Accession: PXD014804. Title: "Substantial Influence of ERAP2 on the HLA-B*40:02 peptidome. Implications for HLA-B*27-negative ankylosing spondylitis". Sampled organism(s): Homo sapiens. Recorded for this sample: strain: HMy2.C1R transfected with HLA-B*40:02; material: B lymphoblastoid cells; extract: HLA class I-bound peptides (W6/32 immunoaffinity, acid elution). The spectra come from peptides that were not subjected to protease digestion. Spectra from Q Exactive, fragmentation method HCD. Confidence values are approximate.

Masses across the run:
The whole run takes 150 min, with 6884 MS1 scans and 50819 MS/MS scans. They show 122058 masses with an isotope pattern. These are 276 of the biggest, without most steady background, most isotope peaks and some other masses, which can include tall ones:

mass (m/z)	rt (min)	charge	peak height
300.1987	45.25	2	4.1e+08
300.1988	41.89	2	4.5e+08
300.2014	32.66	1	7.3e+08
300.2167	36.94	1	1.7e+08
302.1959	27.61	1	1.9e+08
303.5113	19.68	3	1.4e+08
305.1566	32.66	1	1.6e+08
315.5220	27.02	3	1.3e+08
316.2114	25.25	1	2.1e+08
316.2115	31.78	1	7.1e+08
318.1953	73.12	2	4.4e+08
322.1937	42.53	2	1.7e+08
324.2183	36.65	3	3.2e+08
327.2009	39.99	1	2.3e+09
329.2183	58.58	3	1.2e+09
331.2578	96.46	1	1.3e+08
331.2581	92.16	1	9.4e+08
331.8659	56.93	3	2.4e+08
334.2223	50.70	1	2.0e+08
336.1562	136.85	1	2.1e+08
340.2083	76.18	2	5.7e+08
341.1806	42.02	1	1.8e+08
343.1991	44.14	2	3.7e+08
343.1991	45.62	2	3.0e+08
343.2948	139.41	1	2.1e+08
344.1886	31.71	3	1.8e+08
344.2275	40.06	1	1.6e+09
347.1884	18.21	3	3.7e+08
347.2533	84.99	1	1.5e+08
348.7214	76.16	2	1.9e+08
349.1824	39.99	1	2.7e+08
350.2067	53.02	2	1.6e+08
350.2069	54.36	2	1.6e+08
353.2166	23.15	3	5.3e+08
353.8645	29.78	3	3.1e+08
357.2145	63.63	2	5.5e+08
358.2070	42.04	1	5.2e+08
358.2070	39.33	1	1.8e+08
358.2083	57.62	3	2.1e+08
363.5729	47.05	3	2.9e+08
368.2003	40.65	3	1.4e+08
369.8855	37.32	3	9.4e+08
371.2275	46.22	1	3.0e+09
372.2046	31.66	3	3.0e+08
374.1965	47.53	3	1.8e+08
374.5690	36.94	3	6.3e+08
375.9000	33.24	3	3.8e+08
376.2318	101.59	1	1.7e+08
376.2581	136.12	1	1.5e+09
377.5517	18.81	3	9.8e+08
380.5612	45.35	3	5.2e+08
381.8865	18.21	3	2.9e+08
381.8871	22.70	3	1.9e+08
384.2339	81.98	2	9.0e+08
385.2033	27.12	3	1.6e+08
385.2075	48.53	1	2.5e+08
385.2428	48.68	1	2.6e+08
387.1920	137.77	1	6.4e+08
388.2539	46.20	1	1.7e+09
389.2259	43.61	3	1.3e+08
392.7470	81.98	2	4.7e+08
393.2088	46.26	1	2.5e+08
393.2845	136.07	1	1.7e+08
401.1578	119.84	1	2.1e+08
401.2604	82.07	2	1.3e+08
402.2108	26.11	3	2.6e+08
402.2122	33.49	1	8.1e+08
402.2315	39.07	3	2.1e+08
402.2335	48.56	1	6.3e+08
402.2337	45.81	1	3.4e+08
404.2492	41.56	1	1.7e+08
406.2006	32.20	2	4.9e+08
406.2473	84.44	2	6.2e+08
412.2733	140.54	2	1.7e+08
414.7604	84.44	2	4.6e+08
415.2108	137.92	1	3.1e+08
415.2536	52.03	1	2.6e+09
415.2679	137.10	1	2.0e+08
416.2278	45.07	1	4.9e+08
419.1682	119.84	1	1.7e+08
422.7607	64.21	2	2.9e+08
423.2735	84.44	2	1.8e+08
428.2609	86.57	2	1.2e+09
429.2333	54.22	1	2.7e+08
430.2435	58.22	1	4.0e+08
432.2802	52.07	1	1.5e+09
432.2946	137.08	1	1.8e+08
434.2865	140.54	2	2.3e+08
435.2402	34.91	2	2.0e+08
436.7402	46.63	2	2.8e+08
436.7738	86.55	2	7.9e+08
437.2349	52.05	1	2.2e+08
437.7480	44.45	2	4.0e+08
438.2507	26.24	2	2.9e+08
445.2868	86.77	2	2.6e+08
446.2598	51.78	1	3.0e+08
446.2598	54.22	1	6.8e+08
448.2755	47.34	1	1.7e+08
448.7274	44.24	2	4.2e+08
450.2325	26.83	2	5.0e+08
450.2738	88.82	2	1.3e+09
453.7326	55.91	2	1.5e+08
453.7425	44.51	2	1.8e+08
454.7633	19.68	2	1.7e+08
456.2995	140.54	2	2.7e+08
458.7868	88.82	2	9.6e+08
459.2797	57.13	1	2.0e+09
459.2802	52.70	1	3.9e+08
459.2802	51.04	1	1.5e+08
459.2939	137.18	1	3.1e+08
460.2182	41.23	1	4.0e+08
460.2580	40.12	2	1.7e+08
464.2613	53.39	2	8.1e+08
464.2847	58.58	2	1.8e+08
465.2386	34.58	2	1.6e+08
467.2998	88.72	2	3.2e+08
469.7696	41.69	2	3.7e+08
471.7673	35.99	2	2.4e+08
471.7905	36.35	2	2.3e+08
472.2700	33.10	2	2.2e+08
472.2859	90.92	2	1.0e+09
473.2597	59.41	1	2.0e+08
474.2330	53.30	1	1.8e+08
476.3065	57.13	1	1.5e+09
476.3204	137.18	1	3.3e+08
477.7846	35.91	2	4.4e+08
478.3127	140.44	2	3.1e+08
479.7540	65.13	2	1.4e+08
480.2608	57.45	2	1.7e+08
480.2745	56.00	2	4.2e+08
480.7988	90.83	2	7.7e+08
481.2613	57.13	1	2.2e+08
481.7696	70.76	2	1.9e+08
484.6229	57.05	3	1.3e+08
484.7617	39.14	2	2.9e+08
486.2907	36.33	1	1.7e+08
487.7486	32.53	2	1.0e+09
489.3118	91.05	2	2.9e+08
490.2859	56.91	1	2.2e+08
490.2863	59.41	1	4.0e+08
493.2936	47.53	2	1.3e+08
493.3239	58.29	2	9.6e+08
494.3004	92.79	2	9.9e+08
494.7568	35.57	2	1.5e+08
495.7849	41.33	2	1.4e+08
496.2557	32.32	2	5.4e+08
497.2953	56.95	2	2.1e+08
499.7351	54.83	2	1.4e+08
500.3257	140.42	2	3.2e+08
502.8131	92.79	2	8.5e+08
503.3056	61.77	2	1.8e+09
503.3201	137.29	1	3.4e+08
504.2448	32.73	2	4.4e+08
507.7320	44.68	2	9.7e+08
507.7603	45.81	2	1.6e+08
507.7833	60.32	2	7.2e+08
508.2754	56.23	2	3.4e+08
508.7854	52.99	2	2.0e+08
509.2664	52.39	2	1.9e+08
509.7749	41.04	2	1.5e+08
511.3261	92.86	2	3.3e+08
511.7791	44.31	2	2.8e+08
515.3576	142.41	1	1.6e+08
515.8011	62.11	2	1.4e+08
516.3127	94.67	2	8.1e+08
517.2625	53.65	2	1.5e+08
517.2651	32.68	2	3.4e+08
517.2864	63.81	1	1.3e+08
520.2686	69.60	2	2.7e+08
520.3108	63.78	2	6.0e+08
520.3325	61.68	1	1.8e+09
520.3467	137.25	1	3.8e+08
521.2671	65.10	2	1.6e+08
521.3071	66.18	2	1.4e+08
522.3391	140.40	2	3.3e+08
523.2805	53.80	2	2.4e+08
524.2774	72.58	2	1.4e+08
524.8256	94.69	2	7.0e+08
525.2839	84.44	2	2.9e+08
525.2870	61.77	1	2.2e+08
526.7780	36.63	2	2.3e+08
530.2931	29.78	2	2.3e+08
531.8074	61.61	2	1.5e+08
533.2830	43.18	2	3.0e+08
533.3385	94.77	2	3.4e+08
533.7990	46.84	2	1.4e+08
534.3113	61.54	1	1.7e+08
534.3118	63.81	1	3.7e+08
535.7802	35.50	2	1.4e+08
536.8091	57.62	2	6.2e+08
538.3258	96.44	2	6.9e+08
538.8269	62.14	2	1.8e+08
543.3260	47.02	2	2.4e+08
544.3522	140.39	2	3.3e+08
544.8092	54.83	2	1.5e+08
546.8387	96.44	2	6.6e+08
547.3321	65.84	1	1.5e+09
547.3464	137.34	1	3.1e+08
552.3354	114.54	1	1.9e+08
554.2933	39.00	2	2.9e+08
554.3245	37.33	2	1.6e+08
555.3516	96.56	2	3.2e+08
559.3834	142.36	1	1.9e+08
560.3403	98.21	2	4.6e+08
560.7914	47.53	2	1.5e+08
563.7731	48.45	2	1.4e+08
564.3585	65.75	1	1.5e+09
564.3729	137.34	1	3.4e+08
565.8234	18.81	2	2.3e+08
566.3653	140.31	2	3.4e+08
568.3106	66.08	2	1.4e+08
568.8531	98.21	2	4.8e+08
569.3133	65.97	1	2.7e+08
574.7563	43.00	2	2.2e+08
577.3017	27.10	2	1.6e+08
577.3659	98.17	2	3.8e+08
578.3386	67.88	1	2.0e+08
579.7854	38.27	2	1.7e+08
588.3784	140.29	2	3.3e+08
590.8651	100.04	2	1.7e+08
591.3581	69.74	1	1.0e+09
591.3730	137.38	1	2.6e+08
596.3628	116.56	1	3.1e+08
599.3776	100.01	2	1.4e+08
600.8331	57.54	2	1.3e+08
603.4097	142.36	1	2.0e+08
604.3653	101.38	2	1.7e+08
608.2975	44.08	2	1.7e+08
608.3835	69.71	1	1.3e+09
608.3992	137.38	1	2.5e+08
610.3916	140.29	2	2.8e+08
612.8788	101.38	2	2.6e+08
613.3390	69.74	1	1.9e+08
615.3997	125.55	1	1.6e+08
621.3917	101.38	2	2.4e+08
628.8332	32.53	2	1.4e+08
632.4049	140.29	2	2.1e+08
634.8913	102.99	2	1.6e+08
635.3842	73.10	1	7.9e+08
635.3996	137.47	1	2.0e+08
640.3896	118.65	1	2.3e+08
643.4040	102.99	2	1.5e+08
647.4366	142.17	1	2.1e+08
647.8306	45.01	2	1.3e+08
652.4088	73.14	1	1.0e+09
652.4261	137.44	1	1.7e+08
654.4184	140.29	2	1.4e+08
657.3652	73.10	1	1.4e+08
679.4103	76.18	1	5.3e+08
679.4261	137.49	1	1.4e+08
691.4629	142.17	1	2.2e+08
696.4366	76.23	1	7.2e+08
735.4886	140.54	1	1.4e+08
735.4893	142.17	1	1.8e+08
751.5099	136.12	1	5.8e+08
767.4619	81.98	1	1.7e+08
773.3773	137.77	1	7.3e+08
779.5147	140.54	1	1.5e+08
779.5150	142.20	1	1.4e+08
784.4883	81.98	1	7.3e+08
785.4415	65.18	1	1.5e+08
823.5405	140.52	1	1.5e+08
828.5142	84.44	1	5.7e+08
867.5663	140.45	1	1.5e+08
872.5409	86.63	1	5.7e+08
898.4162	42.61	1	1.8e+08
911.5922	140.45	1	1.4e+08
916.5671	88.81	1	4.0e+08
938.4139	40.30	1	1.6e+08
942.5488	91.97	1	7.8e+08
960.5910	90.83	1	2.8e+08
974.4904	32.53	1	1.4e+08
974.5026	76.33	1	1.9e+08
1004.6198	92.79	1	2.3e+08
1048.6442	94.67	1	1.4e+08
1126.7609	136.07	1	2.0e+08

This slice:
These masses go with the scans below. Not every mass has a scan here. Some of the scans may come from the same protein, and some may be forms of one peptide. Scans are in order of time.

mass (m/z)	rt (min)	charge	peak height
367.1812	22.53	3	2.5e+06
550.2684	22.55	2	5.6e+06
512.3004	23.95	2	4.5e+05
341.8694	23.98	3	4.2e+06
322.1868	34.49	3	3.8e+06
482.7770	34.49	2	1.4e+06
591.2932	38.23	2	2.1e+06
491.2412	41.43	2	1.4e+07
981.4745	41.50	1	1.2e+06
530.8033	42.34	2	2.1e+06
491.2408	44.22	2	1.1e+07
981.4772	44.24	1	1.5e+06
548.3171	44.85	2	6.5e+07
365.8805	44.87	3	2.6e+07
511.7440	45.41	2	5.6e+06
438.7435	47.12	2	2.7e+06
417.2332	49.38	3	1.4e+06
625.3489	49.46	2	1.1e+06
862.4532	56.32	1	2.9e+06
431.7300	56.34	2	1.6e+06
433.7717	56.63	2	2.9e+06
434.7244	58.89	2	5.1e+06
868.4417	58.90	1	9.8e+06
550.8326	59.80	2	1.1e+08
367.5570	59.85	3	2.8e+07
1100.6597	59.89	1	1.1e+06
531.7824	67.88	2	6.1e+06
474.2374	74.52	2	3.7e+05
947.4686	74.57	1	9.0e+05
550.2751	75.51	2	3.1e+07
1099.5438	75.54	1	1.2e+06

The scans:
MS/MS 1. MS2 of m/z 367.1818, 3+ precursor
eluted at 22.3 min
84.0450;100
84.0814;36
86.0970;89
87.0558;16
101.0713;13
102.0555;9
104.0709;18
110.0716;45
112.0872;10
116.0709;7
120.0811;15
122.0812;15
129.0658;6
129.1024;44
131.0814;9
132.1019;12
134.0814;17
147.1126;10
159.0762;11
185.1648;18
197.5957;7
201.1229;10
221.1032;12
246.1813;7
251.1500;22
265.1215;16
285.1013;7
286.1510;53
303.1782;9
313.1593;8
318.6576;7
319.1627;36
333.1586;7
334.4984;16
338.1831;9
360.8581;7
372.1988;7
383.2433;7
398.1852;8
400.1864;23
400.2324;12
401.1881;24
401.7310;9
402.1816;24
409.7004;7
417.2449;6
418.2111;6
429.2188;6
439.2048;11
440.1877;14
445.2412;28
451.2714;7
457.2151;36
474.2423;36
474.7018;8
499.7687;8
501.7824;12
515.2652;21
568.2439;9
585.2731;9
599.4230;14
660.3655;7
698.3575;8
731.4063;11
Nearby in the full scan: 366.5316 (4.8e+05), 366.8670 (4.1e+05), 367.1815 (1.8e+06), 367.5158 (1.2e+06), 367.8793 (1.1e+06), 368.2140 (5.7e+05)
Fragment ions:
| m/z | ion |
|---|---|
| 265.1215 | y2 +M(+15.99)V |
| 402.1816 | y3 +H |
| 515.2652 | y4 +L |
| 286.1510 | b2 +RE |
| 457.2151 | b4 +NG |
| 585.2731 | b5 +Q |
| 698.3575 | b6 +L |
| 418.2111 | b7^2 +H |
| 201.1229 | y2-64 |
| 338.1831 | y3-64 |
| 439.2048 | b4-18 |
| 440.1877 | b4-17 |
| 568.2439 | b5-17 |
| 409.7004 | b7-17^2 |
| 372.1988 | a3 |
| 429.2188 | a4 |
| 398.1852 | internal LHM(+15.99) |
| 84.0450 | Imm-E-18 |
| 86.0970 | Imm-L/I |
| 87.0558 | Imm-N |
| 101.0713 | Imm-Q |
| 102.0555 | Imm-E |
| 110.0716 | Imm-H |
| 112.0872 | Imm-R-17 |
Peptide call: RENGQLHM(+15.99)V - 99%
Source protein: Leucine-rich repeat-containing protein 42 (LRRC42, Q9Y546)

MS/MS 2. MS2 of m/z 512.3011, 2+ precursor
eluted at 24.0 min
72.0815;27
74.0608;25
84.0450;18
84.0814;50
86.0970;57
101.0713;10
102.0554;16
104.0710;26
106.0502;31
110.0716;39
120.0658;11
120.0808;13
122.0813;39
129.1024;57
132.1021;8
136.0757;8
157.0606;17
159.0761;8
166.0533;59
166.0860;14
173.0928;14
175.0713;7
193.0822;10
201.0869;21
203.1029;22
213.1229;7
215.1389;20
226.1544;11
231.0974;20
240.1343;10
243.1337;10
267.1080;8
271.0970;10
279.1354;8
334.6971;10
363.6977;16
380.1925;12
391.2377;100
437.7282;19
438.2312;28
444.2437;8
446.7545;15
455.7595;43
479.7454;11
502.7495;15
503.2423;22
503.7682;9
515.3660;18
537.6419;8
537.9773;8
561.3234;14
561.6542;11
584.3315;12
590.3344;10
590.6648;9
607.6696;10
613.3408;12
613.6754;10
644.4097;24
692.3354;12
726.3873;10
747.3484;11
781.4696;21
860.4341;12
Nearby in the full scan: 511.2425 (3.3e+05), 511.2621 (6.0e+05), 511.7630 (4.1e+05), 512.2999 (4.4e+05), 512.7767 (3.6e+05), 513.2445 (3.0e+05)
Fragment ions:
| m/z | ion |
|---|---|
| 132.1021 | y1 +L |
| 515.3660 | y4 +VKR |
| 644.4097 | y5 +E |
| 781.4696 | y6 +H |
| 391.2377 | y6^2 |
| 455.7595 | y7^2 +E |
| 243.1337 | b2 +LE |
| 380.1925 | b3 +H |
| 446.7545 | b7^2 |
| 215.1389 | a2 |
| 72.0815 | Imm-V |
| 84.0450 | Imm-E-18 |
| 84.0814 | Imm-K-17 |
| 86.0970 | Imm-L/I |
| 102.0554 | Imm-E |
| 110.0716 | Imm-H |
Peptide call: LEHEVKRL - 99%
Source protein: Rab11 family-interacting protein 4 (RAB11FIP4, Q86YS3)

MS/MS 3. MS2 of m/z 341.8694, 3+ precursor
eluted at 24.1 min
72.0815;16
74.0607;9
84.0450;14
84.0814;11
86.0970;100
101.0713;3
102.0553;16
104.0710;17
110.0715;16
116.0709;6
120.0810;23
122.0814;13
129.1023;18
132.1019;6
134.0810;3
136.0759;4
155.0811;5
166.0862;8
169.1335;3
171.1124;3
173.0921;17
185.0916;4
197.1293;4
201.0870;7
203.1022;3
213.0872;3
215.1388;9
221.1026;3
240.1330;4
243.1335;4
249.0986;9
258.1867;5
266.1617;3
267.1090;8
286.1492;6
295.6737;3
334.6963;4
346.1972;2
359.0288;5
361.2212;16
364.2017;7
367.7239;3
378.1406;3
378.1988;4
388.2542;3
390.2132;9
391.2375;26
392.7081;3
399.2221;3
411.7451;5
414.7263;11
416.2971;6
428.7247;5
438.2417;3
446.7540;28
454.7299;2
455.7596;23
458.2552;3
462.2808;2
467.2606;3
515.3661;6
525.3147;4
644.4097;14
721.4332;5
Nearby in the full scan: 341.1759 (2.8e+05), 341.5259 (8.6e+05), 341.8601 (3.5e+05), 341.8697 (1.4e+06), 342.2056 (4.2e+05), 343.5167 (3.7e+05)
The same neutral mass as scan 2, at another charge and at about the same time. Recurring here: that scan's b2, b7^2, y1, y4, y5, y6^2 and y7^2.
Fragment ions:
| m/z | ion |
|---|---|
| 132.1019 | y1 +L |
| 416.2971 | y3 +KR |
| 515.3661 | y4 +V |
| 258.1867 | y4^2 |
| 644.4097 | y5 +E |
| 391.2375 | y6^2 +H |
| 455.7596 | y7^2 +E |
| 243.1335 | b2 +LE |
| 446.7540 | b7^2 |
| 438.2417 | b7-17^2 |
| 215.1388 | a2 |
| 249.0986 | internal EH-18 |
| 267.1090 | internal EH |
| 72.0815 | Imm-V |
| 84.0450 | Imm-E-18 |
| 84.0814 | Imm-K-17 |
| 86.0970 | Imm-L/I |
| 102.0553 | Imm-E |
| 110.0715 | Imm-H |
Peptide call: LEHEVKRL - 99%
Source protein: Rab11 family-interacting protein 4 (RAB11FIP4, Q86YS3)

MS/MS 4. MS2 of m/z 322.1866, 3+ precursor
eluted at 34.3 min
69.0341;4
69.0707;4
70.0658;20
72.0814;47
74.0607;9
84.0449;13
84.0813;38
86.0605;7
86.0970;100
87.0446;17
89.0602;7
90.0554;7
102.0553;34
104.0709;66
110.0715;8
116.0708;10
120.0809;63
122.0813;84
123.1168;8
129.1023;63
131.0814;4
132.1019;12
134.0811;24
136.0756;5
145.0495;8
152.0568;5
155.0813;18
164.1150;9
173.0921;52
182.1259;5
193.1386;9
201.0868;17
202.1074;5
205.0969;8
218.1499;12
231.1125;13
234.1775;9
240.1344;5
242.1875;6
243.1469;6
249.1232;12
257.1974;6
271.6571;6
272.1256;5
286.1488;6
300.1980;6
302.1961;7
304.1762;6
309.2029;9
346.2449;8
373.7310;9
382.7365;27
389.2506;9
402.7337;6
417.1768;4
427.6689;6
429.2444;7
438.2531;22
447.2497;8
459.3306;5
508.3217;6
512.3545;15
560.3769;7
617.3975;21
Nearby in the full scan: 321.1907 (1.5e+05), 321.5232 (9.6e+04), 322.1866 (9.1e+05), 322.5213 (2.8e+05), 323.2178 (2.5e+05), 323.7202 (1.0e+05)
Fragment ions:
| m/z | ion |
|---|---|
| 90.0554 | y1 +A |
| 218.1499 | y2 +K |
| 346.2449 | y3 +K |
| 459.3306 | y4 +L |
| 560.3769 | y5 +T |
| 617.3975 | y6 +G |
| 309.2029 | y6^2 |
| 382.7365 | y7^2 +F |
| 201.0868 | b2 +AE |
| 438.2531 | b8^2 |
| 300.1980 | y6-18^2 |
| 373.7310 | y7-18^2 |
| 429.2444 | b8-18^2 |
| 173.0921 | a2 |
| 74.0607 | Imm-T |
| 84.0449 | Imm-E-18 |
| 84.0813 | Imm-K-17 |
| 86.0970 | Imm-L/I |
| 102.0553 | Imm-E |
| 120.0809 | Imm-F |
Peptide call: AEFGTLKKA - 99%
Source protein: THO complex subunit 4 (ALYREF, Q86V81)

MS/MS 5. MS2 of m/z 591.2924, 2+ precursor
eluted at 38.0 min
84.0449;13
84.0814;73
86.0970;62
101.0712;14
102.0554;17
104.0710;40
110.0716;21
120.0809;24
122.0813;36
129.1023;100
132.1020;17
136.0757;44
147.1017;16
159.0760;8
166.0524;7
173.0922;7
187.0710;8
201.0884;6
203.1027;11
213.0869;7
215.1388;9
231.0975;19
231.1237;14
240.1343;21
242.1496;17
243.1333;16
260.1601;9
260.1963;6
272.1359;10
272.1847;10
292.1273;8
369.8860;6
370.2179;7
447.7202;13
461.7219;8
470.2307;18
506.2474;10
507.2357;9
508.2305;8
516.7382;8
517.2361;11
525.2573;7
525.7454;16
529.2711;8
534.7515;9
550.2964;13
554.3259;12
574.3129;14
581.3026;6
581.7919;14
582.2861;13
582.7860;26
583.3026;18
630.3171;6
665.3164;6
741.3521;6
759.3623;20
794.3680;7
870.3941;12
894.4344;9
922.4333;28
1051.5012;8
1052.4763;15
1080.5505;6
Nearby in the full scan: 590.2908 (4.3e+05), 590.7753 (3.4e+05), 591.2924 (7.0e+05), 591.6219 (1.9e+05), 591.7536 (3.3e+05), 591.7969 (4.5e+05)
Fragment ions: none
Peptide call: not identified

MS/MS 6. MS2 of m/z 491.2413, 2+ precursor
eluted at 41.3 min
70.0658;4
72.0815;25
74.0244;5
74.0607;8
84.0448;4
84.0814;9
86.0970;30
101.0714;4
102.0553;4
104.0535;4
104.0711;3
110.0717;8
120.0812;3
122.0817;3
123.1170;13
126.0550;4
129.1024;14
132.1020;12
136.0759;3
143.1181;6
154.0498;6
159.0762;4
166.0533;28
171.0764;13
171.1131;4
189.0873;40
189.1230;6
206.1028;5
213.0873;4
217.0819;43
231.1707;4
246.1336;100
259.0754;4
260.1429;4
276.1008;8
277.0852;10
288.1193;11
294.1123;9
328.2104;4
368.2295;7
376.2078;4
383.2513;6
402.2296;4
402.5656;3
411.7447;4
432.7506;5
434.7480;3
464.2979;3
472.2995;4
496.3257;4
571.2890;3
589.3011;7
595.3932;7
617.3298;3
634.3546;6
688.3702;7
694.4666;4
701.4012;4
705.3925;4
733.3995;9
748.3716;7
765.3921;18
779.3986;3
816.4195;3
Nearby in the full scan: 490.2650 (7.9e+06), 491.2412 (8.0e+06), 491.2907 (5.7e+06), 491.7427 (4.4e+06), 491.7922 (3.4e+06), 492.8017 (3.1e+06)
Fragment ions:
| m/z | ion |
|---|---|
| 166.0533 | y1 +M(+15.99) |
| 294.1123 | y2 +Q |
| 634.3546 | y5 +KLV |
| 765.3921 | y6 +M |
| 217.0819 | b2 +SE |
| 589.3011 | b5 +MKL |
| 688.3702 | b6 +V |
| 276.1008 | y2-18 |
| 277.0852 | y2-17 |
| 617.3298 | y5-17 |
| 701.4012 | y6-64 |
| 748.3716 | y6-17 |
| 571.2890 | b5-18 |
| 189.0873 | a2 |
| 260.1429 | internal MK |
| 72.0815 | Imm-V |
| 84.0448 | Imm-E-18 |
| 84.0814 | Imm-K-17 |
| 86.0970 | Imm-L/I |
| 101.0714 | Imm-Q |
| 102.0553 | Imm-E |
| 104.0535 | Imm-M |
Peptide call: SEMKLVQM(+15.99) - 99%
Source protein: Mediator of RNA polymerase II transcription subunit 24 (MED24, O75448)

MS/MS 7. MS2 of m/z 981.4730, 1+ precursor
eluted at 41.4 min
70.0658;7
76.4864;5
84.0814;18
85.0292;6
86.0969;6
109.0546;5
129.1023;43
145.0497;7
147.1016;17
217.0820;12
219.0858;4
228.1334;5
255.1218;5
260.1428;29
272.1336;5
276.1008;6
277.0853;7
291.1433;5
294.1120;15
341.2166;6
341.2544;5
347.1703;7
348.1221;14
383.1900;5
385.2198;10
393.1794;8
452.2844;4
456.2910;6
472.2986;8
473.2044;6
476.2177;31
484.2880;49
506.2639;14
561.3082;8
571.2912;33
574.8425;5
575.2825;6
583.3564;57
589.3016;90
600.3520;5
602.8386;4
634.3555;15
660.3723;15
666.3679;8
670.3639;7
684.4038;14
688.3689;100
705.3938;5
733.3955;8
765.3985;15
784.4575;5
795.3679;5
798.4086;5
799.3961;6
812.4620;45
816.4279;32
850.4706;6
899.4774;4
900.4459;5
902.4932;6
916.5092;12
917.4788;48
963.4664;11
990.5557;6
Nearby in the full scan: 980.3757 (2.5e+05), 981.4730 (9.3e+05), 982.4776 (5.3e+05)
The same neutral mass as scan 6, in a different charge state and at about the same time. Recurring here: scan 6's b2, b5, b6, y2, y5 and y6.
Fragment ions:
| m/z | ion |
|---|---|
| 294.1120 | y2 +QM(+15.99) |
| 393.1794 | y3 +V |
| 506.2639 | y4 +L |
| 634.3555 | y5 +K |
| 765.3985 | y6 +M |
| 217.0820 | b2 +SE |
| 348.1221 | b3 +M |
| 476.2177 | b4 +K |
| 589.3016 | b5 +L |
| 688.3689 | b6 +V |
| 816.4279 | b7 +Q |
| 276.1008 | y2-18 |
| 571.2912 | b5-18 |
| 670.3639 | b6-18 |
| 799.3961 | b7-17 |
| 561.3082 | a5 |
| 660.3723 | a6 |
| 917.4788 | precursor-64 |
| 963.4664 | precursor-18 |
| 228.1334 | internal VQ |
| 260.1428 | internal MK |
| 341.2166 | internal LVQ |
| 341.2544 | internal KLV |
| 472.2986 | internal MKLV |
| 84.0814 | Imm-K-17 |
| 86.0969 | Imm-L/I |
Peptide call: SEMKLVQM(+15.99) - 99%
Source protein: Mediator of RNA polymerase II transcription subunit 24 (MED24, O75448)

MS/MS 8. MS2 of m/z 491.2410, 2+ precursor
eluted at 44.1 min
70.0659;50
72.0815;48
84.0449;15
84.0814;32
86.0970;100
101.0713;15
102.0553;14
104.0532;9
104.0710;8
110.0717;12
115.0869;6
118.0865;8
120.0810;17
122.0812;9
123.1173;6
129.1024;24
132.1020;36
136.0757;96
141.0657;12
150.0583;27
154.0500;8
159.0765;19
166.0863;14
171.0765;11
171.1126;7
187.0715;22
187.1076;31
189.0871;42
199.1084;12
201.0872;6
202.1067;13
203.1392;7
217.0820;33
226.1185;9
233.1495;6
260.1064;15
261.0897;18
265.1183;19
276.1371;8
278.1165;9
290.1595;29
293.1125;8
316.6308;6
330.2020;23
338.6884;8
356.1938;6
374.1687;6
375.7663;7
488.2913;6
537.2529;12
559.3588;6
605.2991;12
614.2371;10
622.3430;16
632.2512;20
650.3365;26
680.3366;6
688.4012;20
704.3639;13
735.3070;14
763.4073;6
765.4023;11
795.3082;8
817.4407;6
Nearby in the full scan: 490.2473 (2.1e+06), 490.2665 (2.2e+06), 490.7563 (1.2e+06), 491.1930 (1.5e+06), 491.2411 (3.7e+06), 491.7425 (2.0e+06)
Fragment ions:
| m/z | ion |
|---|---|
| 150.0583 | y1 +M |
| 278.1165 | y2 +Q |
| 765.4023 | y6 |
| 217.0820 | b2 +SE |
| 605.2991 | b5 +M(+15.99)KL |
| 704.3639 | b6 +V |
| 260.1064 | y2-18 |
| 261.0897 | y2-17 |
| 189.0871 | a2 |
| 488.2913 | internal M(+15.99)KLV |
| 72.0815 | Imm-V |
| 84.0449 | Imm-E-18 |
| 84.0814 | Imm-K-17 |
| 86.0970 | Imm-L/I |
| 101.0713 | Imm-Q |
| 102.0553 | Imm-E |
| 104.0532 | Imm-M |
Peptide call: SEM(+15.99)KLVQM - 99%
Source protein: Mediator of RNA polymerase II transcription subunit 24 (MED24, O75448)

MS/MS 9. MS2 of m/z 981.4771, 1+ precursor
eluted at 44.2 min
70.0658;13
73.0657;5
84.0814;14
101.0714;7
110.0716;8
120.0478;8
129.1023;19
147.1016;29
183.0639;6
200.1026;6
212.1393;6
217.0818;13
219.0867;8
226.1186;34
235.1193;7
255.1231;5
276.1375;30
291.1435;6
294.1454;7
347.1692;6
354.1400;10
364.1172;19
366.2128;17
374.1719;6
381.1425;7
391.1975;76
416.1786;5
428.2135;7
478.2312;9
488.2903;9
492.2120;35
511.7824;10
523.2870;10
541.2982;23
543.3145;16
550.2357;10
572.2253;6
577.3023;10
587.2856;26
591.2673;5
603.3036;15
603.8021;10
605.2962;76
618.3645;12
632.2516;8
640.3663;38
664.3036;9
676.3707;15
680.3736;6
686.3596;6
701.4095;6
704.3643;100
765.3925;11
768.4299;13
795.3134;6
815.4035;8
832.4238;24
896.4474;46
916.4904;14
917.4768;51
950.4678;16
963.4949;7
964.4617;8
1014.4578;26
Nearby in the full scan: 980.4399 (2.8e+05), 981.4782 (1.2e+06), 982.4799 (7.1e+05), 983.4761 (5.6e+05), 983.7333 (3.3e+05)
Same neutral mass as scan 8, in a different charge state and at about the same time. Shared peaks include that scan's b2, b5, b6 and y6.
Fragment ions:
| m/z | ion |
|---|---|
| 618.3645 | y5 |
| 765.3925 | y6 +M(+15.99) |
| 217.0818 | b2 +SE |
| 364.1172 | b3 +M(+15.99) |
| 492.2120 | b4 +K |
| 605.2962 | b5 +L |
| 704.3643 | b6 +V |
| 832.4238 | b7 +Q |
| 428.2135 | b4-64 |
| 541.2982 | b5-64 |
| 587.2856 | b5-18 |
| 640.3663 | b6-64 |
| 686.3596 | b6-18 |
| 768.4299 | b7-64 |
| 815.4035 | b7-17 |
| 577.3023 | a5 |
| 676.3707 | a6 |
| 917.4768 | precursor-64 |
| 488.2903 | internal M(+15.99)KLV |
| 84.0814 | Imm-K-17 |
| 101.0714 | Imm-Q |
Peptide call: SEM(+15.99)KLVQM - 99%
Source protein: Mediator of RNA polymerase II transcription subunit 24 (MED24, O75448)

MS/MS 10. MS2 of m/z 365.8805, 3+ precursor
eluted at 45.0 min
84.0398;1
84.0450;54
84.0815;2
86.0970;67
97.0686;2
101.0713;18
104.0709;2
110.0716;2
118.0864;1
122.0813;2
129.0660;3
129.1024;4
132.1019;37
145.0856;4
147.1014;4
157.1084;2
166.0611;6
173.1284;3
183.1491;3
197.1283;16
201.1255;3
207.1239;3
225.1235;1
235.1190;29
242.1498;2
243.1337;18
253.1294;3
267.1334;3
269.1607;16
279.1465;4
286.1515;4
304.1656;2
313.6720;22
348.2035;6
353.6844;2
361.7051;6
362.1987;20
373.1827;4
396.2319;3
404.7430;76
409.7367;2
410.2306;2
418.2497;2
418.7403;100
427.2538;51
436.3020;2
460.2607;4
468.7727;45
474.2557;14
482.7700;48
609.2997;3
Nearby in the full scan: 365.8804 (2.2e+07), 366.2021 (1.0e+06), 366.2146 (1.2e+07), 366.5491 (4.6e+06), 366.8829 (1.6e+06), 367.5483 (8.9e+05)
Fragment ions:
| m/z | ion |
|---|---|
| 132.1019 | y1 +L |
| 286.1515 | b2 +RE |
| 373.1827 | b3 +S |
| 313.6720 | b5^2 +PR |
| 362.1987 | b6^2 +P |
| 418.7403 | b7^2 +L |
| 482.7700 | b8^2 +Q |
| 242.1498 | y2-18 |
| 243.1337 | y2-17 |
| 353.6844 | b6-17^2 |
| 409.7367 | b7-18^2 |
| 410.2306 | b7-17^2 |
| 474.2557 | b8-17^2 |
| 84.0450 | Imm-E-18 |
| 86.0970 | Imm-L/I |
| 101.0713 | Imm-Q |
Peptide call: RESPRPLQL - 99%
Source protein: La-related protein 1 (LARP1, Q6PKG0)

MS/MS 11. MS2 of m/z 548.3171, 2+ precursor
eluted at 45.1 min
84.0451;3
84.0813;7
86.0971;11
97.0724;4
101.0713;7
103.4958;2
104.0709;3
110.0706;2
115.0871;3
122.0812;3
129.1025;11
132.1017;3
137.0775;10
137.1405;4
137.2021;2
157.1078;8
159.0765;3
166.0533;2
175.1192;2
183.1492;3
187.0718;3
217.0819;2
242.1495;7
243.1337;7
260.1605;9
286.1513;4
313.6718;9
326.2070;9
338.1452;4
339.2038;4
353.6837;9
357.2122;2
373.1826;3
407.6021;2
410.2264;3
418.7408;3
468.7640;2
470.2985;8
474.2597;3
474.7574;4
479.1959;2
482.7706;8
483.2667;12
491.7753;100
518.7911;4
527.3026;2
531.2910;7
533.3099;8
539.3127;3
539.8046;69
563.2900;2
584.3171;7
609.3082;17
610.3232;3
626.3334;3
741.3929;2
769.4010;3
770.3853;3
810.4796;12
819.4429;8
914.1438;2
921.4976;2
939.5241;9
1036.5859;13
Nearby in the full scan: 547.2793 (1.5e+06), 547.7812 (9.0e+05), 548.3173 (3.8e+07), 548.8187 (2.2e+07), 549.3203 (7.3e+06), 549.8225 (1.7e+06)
The same neutral mass as scan 10, in a different charge state and at about the same time. The peaks in common include that scan's b2, b3, b5^2, b7^2, b8^2 and y1.
Fragment ions:
| m/z | ion |
|---|---|
| 132.1017 | y1 +L |
| 260.1605 | y2 +Q |
| 470.2985 | y4 +PL |
| 810.4796 | y7 +SPR |
| 939.5241 | y8 +E |
| 286.1513 | b2 +RE |
| 373.1826 | b3 +S |
| 626.3334 | b5 +PR |
| 313.6718 | b5^2 |
| 418.7408 | b7^2 +PL |
| 482.7706 | b8^2 +Q |
| 242.1495 | y2-18 |
| 243.1337 | y2-17 |
| 609.3082 | b5-17 |
| 353.6837 | b6-17^2 |
| 819.4429 | b7-17 |
| 410.2264 | b7-17^2 |
| 474.2597 | b8-17^2 |
| 539.3127 | precursor-18^2 |
| 539.8046 | precursor-17^2 |
| 217.0819 | internal ES |
| 339.2038 | internal PLQ |
| 84.0451 | Imm-E-18 |
| 86.0971 | Imm-L/I |
| 101.0713 | Imm-Q |
Peptide call: RESPRPLQL - 99%
Source protein: La-related protein 1 (LARP1, Q6PKG0)

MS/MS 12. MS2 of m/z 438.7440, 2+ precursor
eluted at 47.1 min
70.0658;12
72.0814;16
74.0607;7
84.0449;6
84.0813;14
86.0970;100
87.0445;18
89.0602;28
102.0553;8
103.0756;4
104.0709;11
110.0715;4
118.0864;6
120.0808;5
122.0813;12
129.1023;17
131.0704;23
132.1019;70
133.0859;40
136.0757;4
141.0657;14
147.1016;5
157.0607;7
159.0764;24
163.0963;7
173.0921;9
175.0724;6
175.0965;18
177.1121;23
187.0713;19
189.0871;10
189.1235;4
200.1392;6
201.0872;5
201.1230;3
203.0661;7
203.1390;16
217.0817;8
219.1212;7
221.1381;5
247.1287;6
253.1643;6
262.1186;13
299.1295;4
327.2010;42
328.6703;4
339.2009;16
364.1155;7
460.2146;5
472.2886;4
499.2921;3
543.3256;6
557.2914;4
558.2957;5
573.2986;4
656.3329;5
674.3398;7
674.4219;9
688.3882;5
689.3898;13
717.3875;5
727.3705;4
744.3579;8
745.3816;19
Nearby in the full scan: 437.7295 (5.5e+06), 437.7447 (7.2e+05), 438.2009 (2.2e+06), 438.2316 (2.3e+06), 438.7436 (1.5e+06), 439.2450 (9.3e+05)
Fragment ions:
| m/z | ion |
|---|---|
| 132.1019 | y1 +L |
| 203.1390 | y2 +A |
| 674.4219 | y6 |
| 203.0661 | b2 +SD |
| 460.2146 | b4 +TR |
| 573.2986 | b5 +I |
| 674.3398 | b6 +T |
| 745.3816 | b7 +A |
| 656.3329 | b6-18 |
| 328.6703 | b6-18^2 |
| 727.3705 | b7-18 |
| 175.0724 | a2 |
| 717.3875 | a7 |
| 472.2886 | internal TRIT |
| 74.0607 | Imm-T |
| 86.0970 | Imm-L/I |
Peptide call: SDTRITAL - 99%
Source protein: KAT8 regulatory NSL complex subunit 1 (KANSL1, Q7Z3B3)

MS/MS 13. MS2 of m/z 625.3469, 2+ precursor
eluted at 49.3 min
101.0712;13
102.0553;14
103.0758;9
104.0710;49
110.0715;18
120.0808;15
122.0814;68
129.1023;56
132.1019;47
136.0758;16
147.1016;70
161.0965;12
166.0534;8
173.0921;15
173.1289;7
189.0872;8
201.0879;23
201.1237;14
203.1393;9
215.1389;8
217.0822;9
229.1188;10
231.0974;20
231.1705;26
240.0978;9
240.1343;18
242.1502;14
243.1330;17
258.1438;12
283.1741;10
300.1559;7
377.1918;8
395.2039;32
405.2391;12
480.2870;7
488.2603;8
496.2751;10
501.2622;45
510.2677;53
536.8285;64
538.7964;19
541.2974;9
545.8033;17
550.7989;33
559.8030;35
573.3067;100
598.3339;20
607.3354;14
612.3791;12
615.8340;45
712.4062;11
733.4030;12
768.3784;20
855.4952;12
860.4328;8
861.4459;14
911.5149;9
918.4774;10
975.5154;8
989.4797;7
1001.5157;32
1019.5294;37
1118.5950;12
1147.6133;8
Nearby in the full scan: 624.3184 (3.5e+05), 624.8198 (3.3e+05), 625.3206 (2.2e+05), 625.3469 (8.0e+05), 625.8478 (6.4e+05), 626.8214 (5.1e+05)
Fragment ions:
| m/z | ion |
|---|---|
| 132.1019 | y1 +L |
| 231.1705 | y2 +V |
| 855.4952 | y9 |
| 258.1438 | b2 +KE |
| 395.2039 | b3 +H |
| 733.4030 | b6 +PQL |
| 918.4774 | b9 +GAG |
| 1019.5294 | b10 +T |
| 510.2677 | b10^2 |
| 1118.5950 | b11 +V |
| 559.8030 | b11^2 |
| 612.3791 | y7-18 |
| 975.5154 | y10-17 |
| 488.2603 | y10-17^2 |
| 240.1343 | b2-18 |
| 377.1918 | b3-18 |
| 1001.5157 | b10-18 |
| 501.2622 | b10-18^2 |
| 550.7989 | b11-18^2 |
| 242.1502 | internal LGA |
| 101.0712 | Imm-Q |
| 102.0553 | Imm-E |
| 110.0715 | Imm-H |
Peptide call: KEHPQLGAGTVL - 99%
Source protein: Natural cytotoxicity triggering receptor 3 (NCR3, O14931)

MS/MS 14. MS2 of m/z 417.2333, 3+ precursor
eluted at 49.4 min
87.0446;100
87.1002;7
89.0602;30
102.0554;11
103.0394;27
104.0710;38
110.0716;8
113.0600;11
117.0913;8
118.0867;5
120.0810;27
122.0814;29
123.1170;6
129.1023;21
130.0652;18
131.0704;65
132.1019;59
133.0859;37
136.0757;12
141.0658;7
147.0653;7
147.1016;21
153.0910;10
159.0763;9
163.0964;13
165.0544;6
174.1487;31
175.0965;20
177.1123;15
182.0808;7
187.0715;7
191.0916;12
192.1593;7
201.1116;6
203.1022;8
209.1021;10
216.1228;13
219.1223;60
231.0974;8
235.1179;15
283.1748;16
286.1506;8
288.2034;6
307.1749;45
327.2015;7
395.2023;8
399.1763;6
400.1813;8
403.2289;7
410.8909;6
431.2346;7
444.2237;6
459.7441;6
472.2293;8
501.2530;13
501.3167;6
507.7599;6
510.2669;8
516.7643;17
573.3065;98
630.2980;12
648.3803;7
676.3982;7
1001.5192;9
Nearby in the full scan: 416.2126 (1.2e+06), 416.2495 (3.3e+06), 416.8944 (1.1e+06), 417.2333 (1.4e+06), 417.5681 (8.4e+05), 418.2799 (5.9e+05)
Same neutral mass as scan 13, in a different charge state and at about the same time. The peaks in common include that scan's b3, b10^2 and y1.
Fragment ions:
| m/z | ion |
|---|---|
| 132.1019 | y1 +L |
| 395.2023 | b3 +KEH |
| 431.2346 | b8^2 |
| 459.7441 | b9^2 +G |
| 510.2669 | b10^2 +T |
| 1001.5192 | b10-18 |
| 102.0554 | Imm-E |
| 110.0716 | Imm-H |
Peptide call: KEHPQLGAGTVL - 90%
Source protein: Natural cytotoxicity triggering receptor 3 (NCR3, O14931)

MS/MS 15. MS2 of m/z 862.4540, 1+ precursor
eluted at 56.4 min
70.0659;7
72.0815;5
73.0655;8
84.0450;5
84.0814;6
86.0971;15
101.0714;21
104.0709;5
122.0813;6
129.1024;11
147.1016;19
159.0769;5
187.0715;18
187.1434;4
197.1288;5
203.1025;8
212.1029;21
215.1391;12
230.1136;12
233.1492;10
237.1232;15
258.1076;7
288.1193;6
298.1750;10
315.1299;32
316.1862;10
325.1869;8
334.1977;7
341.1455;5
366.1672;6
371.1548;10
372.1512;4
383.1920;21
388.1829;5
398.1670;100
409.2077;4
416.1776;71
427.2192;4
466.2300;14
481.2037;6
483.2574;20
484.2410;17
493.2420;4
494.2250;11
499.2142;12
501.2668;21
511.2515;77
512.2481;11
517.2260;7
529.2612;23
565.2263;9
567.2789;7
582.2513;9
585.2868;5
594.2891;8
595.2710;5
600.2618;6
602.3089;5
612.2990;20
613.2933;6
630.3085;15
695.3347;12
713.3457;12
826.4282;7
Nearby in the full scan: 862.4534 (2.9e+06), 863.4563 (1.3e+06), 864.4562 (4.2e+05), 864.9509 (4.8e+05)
Fragment ions:
| m/z | ion |
|---|---|
| 233.1492 | y2 +TL |
| 334.1977 | y3 +T |
| 187.0715 | b2 +GE |
| 315.1299 | b3 +Q |
| 416.1776 | b4 +T |
| 529.2612 | b5 +I |
| 630.3085 | b6 +T |
| 215.1391 | y2-18 |
| 316.1862 | y3-18 |
| 398.1670 | b4-18 |
| 511.2515 | b5-18 |
| 612.2990 | b6-18 |
| 713.3457 | b7-18 |
| 159.0769 | a2 |
| 388.1829 | a4 |
| 501.2668 | a5 |
| 203.1025 | internal TT |
| 212.1029 | internal QT-18 |
| 230.1136 | internal QT |
| 258.1076 | internal EQ |
| 84.0450 | Imm-E-18 |
| 86.0971 | Imm-L/I |
| 101.0714 | Imm-Q |
Peptide call: GEQTITTL - 99%
Source protein: Nck-associated protein 1-like (NCKAP1L, P55160)

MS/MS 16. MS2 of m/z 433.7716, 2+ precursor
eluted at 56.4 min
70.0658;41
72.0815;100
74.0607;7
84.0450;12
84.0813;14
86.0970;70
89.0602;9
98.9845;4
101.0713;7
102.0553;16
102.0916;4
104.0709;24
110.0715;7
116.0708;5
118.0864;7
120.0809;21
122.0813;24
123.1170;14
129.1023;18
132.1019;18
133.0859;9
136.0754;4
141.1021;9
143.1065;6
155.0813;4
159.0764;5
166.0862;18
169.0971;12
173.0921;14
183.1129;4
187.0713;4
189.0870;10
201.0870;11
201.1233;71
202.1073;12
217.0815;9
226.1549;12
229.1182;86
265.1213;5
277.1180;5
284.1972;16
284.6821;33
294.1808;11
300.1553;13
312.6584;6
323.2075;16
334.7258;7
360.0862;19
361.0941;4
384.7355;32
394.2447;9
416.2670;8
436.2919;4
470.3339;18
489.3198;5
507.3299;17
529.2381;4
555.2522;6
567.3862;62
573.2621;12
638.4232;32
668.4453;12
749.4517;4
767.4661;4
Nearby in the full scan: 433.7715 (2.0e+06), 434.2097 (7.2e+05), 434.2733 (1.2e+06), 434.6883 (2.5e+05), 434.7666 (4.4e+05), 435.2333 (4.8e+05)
Fragment ions:
| m/z | ion |
|---|---|
| 132.1019 | y1 +L |
| 470.3339 | y4 +PKI |
| 567.3862 | y5 +P |
| 284.1972 | y5^2 |
| 638.4232 | y6 +A |
| 767.4661 | y7 +E |
| 229.1182 | b2 +VE |
| 300.1553 | b3 +A |
| 749.4517 | y7-18 |
| 201.1233 | a2 |
| 141.1021 | internal AP-28 |
| 169.0971 | internal AP |
| 173.0921 | internal EA-28 |
| 201.0870 | internal EA |
| 226.1549 | internal PK |
| 323.2075 | internal PPK |
| 394.2447 | internal APPK |
| 436.2919 | internal PPKI |
| 70.0658 | Imm-P |
| 72.0815 | Imm-V |
| 84.0450 | Imm-E-18 |
| 84.0813 | Imm-K-17 |
| 86.0970 | Imm-L/I |
| 102.0553 | Imm-E |
Peptide call: VEAPPKIL - 99%
Source protein: IST1 homolog (IST1, P53990)

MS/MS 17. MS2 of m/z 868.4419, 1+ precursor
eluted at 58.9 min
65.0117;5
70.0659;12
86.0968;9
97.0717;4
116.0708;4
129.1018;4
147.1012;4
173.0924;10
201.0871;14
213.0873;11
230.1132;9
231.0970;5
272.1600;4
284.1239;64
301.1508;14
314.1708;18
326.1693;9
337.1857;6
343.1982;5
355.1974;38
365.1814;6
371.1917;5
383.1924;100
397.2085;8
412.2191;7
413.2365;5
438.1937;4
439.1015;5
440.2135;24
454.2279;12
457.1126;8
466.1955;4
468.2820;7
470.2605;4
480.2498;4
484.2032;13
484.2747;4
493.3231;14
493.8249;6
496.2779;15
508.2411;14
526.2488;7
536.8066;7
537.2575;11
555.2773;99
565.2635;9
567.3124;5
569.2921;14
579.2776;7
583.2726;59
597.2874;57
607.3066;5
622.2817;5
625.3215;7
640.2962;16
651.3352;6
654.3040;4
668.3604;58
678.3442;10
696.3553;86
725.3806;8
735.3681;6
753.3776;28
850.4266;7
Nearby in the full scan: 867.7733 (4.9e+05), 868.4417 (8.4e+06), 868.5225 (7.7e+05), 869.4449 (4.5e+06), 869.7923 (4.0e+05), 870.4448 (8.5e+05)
Fragment ions:
| m/z | ion |
|---|---|
| 116.0708 | y1 +P |
| 173.0924 | y2 +G |
| 272.1600 | y3 +V |
| 343.1982 | y4 +A |
| 555.2773 | y6 +PD |
| 668.3604 | y7 +L |
| 201.0871 | b2 +AE |
| 314.1708 | b3 +L |
| 526.2488 | b5 +PD |
| 597.2874 | b6 +A |
| 696.3553 | b7 +V |
| 753.3776 | b8 +G |
| 440.2135 | y5-18 |
| 508.2411 | b5-18 |
| 579.2776 | b6-18 |
| 678.3442 | b7-18 |
| 735.3681 | b8-18 |
| 569.2921 | a6 |
| 725.3806 | a8 |
| 850.4266 | precursor-18 |
| 213.0873 | internal PD |
| 284.1239 | internal PDA |
| 326.1693 | internal LPD |
| 383.1924 | internal PDAV |
| 397.2085 | internal LPDA |
| 70.0659 | Imm-P |
| 86.0968 | Imm-L/I |
Peptide call: AELPDAVGP - 99%
Source protein: KH domain-containing RNA-binding protein QKI (QKI, Q96PU8)

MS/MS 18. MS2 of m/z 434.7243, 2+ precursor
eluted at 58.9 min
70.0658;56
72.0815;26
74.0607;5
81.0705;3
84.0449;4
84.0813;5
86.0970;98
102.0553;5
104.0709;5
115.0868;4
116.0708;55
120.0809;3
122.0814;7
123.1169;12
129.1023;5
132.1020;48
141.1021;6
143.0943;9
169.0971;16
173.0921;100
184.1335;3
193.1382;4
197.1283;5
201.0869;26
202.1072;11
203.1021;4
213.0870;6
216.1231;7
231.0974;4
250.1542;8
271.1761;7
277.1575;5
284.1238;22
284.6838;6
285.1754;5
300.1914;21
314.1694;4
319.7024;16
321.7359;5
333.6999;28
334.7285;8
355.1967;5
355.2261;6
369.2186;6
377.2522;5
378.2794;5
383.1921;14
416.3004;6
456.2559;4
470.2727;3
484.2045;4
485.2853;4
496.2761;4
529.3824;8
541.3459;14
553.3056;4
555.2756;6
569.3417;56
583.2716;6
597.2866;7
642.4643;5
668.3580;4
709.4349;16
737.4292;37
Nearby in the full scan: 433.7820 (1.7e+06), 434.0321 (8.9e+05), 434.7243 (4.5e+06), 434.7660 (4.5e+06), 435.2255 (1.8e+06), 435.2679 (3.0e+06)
The same neutral mass as scan 17, in a different charge state and at about the same time. Shared peaks include scan 17's b2, b3, b6, y1, y2, y6 and y7.
Fragment ions:
| m/z | ion |
|---|---|
| 116.0708 | y1 +P |
| 173.0921 | y2 +G |
| 555.2756 | y6 |
| 668.3580 | y7 +L |
| 201.0869 | b2 +AE |
| 314.1694 | b3 +L |
| 597.2866 | b6 +PDA |
| 213.0870 | internal PD |
| 284.1238 | internal PDA |
| 383.1921 | internal PDAV |
| 70.0658 | Imm-P |
| 72.0815 | Imm-V |
| 84.0449 | Imm-E-18 |
| 86.0970 | Imm-L/I |
| 102.0553 | Imm-E |
Peptide call: AELPDAVGP - 95%
Source protein: KH domain-containing RNA-binding protein QKI (QKI, Q96PU8)

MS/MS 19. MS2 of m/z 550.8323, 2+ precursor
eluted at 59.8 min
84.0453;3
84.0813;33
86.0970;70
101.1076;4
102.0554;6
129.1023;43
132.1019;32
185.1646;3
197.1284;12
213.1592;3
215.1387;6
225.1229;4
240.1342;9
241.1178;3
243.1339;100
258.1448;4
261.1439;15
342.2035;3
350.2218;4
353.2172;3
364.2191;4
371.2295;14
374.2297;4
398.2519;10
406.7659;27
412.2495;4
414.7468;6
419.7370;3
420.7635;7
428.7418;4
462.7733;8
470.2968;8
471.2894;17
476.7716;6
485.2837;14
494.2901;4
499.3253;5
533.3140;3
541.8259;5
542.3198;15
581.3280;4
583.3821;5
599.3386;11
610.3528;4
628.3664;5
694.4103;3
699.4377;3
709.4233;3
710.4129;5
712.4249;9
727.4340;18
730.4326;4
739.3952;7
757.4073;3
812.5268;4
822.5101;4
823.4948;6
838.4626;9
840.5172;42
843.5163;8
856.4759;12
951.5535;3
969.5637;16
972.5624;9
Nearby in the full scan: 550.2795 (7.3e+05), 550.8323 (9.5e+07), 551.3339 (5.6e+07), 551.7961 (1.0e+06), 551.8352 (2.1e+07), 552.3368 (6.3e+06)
Fragment ions:
| m/z | ion |
|---|---|
| 132.1019 | y1 +L |
| 261.1439 | y2 +E |
| 374.2297 | y3 +I |
| 730.4326 | y6 +KEV |
| 843.5163 | y7 +I |
| 972.5624 | y8 +E |
| 258.1448 | b2 +KE |
| 371.2295 | b3 +I |
| 499.3253 | b4 +K |
| 628.3664 | b5 +E |
| 727.4340 | b6 +V |
| 364.2191 | b6^2 |
| 840.5172 | b7 +I |
| 420.7635 | b7^2 |
| 969.5637 | b8 +E |
| 485.2837 | b8^2 |
| 243.1339 | y2-18 |
| 712.4249 | y6-18 |
| 240.1342 | b2-18 |
| 241.1178 | b2-17 |
| 353.2172 | b3-18 |
| 610.3528 | b5-18 |
| 709.4233 | b6-18 |
| 710.4129 | b6-17 |
| 822.5101 | b7-18 |
| 823.4948 | b7-17 |
| 412.2495 | b7-17^2 |
| 951.5535 | b8-18 |
| 476.7716 | b8-17^2 |
| 101.1076 | a1 |
| 699.4377 | a6 |
| 812.5268 | a7 |
| 541.8259 | precursor-18^2 |
| 542.3198 | precursor-17^2 |
| 185.1646 | internal VI-28 |
| 213.1592 | internal VI |
| 342.2035 | internal EVI |
| 470.2968 | internal IKEV |
| 84.0453 | Imm-E-18 |
| 84.0813 | Imm-K-17 |
| 86.0970 | Imm-L/I |
| 102.0554 | Imm-E |
Peptide call: KEIKEVIEL - 99%
Source protein: 26S proteasome regulatory subunit 8 (PSMC5, P62195)

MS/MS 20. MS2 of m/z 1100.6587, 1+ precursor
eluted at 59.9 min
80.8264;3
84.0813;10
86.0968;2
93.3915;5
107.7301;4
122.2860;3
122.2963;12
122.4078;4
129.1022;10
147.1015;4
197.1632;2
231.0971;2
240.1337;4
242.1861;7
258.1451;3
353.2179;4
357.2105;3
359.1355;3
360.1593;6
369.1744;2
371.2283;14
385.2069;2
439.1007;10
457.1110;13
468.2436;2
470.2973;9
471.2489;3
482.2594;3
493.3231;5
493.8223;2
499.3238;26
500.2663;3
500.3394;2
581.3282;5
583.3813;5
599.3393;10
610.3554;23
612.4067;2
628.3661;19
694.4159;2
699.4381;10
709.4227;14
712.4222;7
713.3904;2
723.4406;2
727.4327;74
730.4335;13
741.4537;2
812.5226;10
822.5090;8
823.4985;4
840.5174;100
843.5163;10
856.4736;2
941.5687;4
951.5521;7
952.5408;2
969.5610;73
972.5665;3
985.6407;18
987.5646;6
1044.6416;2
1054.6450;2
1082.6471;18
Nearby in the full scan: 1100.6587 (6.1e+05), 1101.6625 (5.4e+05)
The same neutral mass as scan 19, in a different charge state and at about the same time. Shared peaks include scan 19's b4, b5, b6, b7, b8, y6, y7 and y8.
Fragment ions:
| m/z | ion |
|---|---|
| 730.4335 | y6 |
| 843.5163 | y7 +I |
| 972.5665 | y8 +E |
| 258.1451 | b2 +KE |
| 371.2283 | b3 +I |
| 499.3238 | b4 +K |
| 628.3661 | b5 +E |
| 727.4327 | b6 +V |
| 840.5174 | b7 +I |
| 969.5610 | b8 +E |
| 712.4222 | y6-18 |
| 610.3554 | b5-18 |
| 709.4227 | b6-18 |
| 822.5090 | b7-18 |
| 823.4985 | b7-17 |
| 951.5521 | b8-18 |
| 952.5408 | b8-17 |
| 699.4381 | a6 |
| 812.5226 | a7 |
| 941.5687 | a8 |
| 1082.6471 | precursor-18 |
| 242.1861 | internal IK |
| 357.2105 | internal KEV |
| 470.2973 | internal IKEV |
| 84.0813 | Imm-K-17 |
| 86.0968 | Imm-L/I |
Peptide call: KEIKEVIEL - 99%
Source protein: 26S proteasome regulatory subunit 8 (PSMC5, P62195)

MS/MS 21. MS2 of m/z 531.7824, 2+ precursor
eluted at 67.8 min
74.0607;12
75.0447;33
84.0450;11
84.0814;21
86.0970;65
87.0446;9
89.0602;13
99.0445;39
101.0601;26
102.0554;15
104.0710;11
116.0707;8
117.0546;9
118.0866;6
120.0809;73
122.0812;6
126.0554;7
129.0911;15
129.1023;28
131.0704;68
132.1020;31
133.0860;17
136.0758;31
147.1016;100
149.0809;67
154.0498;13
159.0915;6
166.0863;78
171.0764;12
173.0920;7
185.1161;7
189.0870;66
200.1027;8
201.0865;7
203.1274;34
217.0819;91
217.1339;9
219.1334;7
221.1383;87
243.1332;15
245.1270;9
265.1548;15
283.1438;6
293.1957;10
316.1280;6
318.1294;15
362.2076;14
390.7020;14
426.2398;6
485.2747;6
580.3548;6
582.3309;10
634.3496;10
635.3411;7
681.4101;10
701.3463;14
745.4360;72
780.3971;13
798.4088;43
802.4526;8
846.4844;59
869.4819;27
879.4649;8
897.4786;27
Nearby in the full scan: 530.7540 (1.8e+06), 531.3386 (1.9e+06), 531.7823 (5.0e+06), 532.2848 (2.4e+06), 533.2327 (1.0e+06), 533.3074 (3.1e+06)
Fragment ions:
| m/z | ion |
|---|---|
| 166.0863 | y1 +F |
| 265.1548 | y2 +V |
| 745.4360 | y6 |
| 846.4844 | y7 +T |
| 217.0819 | b2 +SE |
| 318.1294 | b3 +T |
| 798.4088 | b7 |
| 897.4786 | b8 +V |
| 780.3971 | b7-18 |
| 390.7020 | b7-18^2 |
| 879.4649 | b8-18 |
| 189.0870 | a2 |
| 869.4819 | a8 |
| 580.3548 | internal PRINV |
| 74.0607 | Imm-T |
| 84.0450 | Imm-E-18 |
| 86.0970 | Imm-L/I |
| 102.0554 | Imm-E |
| 120.0809 | Imm-F |
Peptide call: SETPRINVF - 95%
Source protein: Malonate--CoA ligase ACSF3, mitochondrial (ACSF3, Q4G176)

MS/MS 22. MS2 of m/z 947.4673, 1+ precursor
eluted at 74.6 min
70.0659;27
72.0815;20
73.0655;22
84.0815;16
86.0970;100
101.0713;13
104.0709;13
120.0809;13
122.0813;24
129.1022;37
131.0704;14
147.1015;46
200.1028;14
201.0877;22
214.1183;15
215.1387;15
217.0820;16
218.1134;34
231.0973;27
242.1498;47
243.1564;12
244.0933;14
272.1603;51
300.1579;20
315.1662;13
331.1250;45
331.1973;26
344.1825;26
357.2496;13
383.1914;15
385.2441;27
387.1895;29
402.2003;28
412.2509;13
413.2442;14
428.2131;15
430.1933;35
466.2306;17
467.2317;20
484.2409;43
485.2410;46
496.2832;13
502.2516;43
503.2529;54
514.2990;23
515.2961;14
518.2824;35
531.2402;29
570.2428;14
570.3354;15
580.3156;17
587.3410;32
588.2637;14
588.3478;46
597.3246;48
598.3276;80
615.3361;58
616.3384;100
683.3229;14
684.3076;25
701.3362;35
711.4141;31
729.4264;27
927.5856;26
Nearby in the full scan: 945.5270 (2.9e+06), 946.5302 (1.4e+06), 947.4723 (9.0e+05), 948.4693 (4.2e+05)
Fragment ions:
| m/z | ion |
|---|---|
| 518.2824 | y5 |
| 217.0820 | b2 +SE |
| 331.1250 | b3 +N |
| 430.1933 | b4 +V |
| 531.2402 | b5 +T |
| 588.2637 | b6 +G |
| 402.2003 | a4 |
| 272.1603 | internal TGL |
| 315.1662 | internal NVT |
| 387.1895 | internal TGLD |
| 72.0815 | Imm-V |
| 86.0970 | Imm-L/I |
Peptide call: SENVTGLDL - 99%
Source protein: CCR4-NOT transcription complex subunit 2 (CNOT2, Q9NZN8)

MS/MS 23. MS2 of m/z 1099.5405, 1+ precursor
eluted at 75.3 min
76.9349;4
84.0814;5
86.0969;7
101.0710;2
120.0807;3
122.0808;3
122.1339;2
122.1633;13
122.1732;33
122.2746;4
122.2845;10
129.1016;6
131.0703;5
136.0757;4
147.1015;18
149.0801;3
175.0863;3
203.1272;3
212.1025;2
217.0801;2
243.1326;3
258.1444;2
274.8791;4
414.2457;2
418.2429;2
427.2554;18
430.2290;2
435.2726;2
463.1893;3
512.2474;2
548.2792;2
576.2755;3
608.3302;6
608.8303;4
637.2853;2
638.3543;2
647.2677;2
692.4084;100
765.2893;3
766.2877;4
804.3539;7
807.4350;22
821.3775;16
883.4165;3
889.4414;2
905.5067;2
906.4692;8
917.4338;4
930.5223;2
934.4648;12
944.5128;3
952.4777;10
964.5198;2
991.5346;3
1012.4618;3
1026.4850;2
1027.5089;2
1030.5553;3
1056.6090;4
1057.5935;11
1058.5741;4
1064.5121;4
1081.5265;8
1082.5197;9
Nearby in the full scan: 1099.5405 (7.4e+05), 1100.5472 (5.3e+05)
Fragment ions:
| m/z | ion |
|---|---|
| 435.2726 | y3 +RIF |
| 692.4084 | y6 +GSI |
| 807.4350 | y7 +D |
| 821.3775 | b7 |
| 934.4648 | b8 +I |
| 647.2677 | b6-18 |
| 804.3539 | b7-17 |
| 917.4338 | b8-17 |
| 906.4692 | a8 |
| 1081.5265 | precursor-18 |
| 1082.5197 | precursor-17 |
| 258.1444 | internal GSI |
| 414.2457 | internal GSIR |
| 86.0969 | Imm-L/I |
| 120.0807 | Imm-F |
| 136.0757 | Imm-Y |
Peptide call: YEDGSIRIF - 99%
Source protein: WD repeat-containing protein 3 (WDR3, Q9UNX4)

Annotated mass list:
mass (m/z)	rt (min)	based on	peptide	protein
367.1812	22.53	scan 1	RENGQLHM(+15.99)V	LRRC42
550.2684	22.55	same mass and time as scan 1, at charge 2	RENGQLHM(+15.99)V	LRRC42
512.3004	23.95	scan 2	LEHEVKRL	RAB11FIP4
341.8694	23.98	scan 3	LEHEVKRL	RAB11FIP4
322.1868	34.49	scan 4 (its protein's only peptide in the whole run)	AEFGTLKKA	ALYREF (rests on one peptide)
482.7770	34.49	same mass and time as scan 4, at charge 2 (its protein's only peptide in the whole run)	AEFGTLKKA	ALYREF (rests on one peptide)
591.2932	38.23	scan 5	not assigned	-
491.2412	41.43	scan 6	SEMKLVQM(+15.99)	MED24
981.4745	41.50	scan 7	SEMKLVQM(+15.99)	MED24
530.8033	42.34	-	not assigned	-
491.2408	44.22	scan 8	SEM(+15.99)KLVQM	MED24
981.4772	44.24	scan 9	SEM(+15.99)KLVQM	MED24
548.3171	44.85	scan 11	RESPRPLQL	LARP1
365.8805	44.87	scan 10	RESPRPLQL	LARP1
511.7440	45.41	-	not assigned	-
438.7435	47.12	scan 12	SDTRITAL	KANSL1
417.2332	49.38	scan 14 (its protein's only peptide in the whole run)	KEHPQLGAGTVL	NCR3 (rests on one peptide)
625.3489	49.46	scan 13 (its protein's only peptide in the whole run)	KEHPQLGAGTVL	NCR3 (rests on one peptide)
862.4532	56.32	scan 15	GEQTITTL	NCKAP1L
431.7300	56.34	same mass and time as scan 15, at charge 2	GEQTITTL	NCKAP1L
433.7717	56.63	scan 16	VEAPPKIL	IST1
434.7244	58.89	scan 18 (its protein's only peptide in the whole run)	AELPDAVGP	QKI (rests on one peptide)
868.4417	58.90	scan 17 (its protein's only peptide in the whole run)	AELPDAVGP	QKI (rests on one peptide)
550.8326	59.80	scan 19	KEIKEVIEL	PSMC5
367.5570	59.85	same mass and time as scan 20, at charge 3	KEIKEVIEL	PSMC5
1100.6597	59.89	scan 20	KEIKEVIEL	PSMC5
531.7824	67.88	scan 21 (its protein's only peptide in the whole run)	SETPRINVF	ACSF3 (rests on one peptide)
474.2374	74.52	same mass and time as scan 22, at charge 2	SENVTGLDL	CNOT2
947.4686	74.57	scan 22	SENVTGLDL	CNOT2
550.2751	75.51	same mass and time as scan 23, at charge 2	YEDGSIRIF	WDR3
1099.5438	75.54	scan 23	YEDGSIRIF	WDR3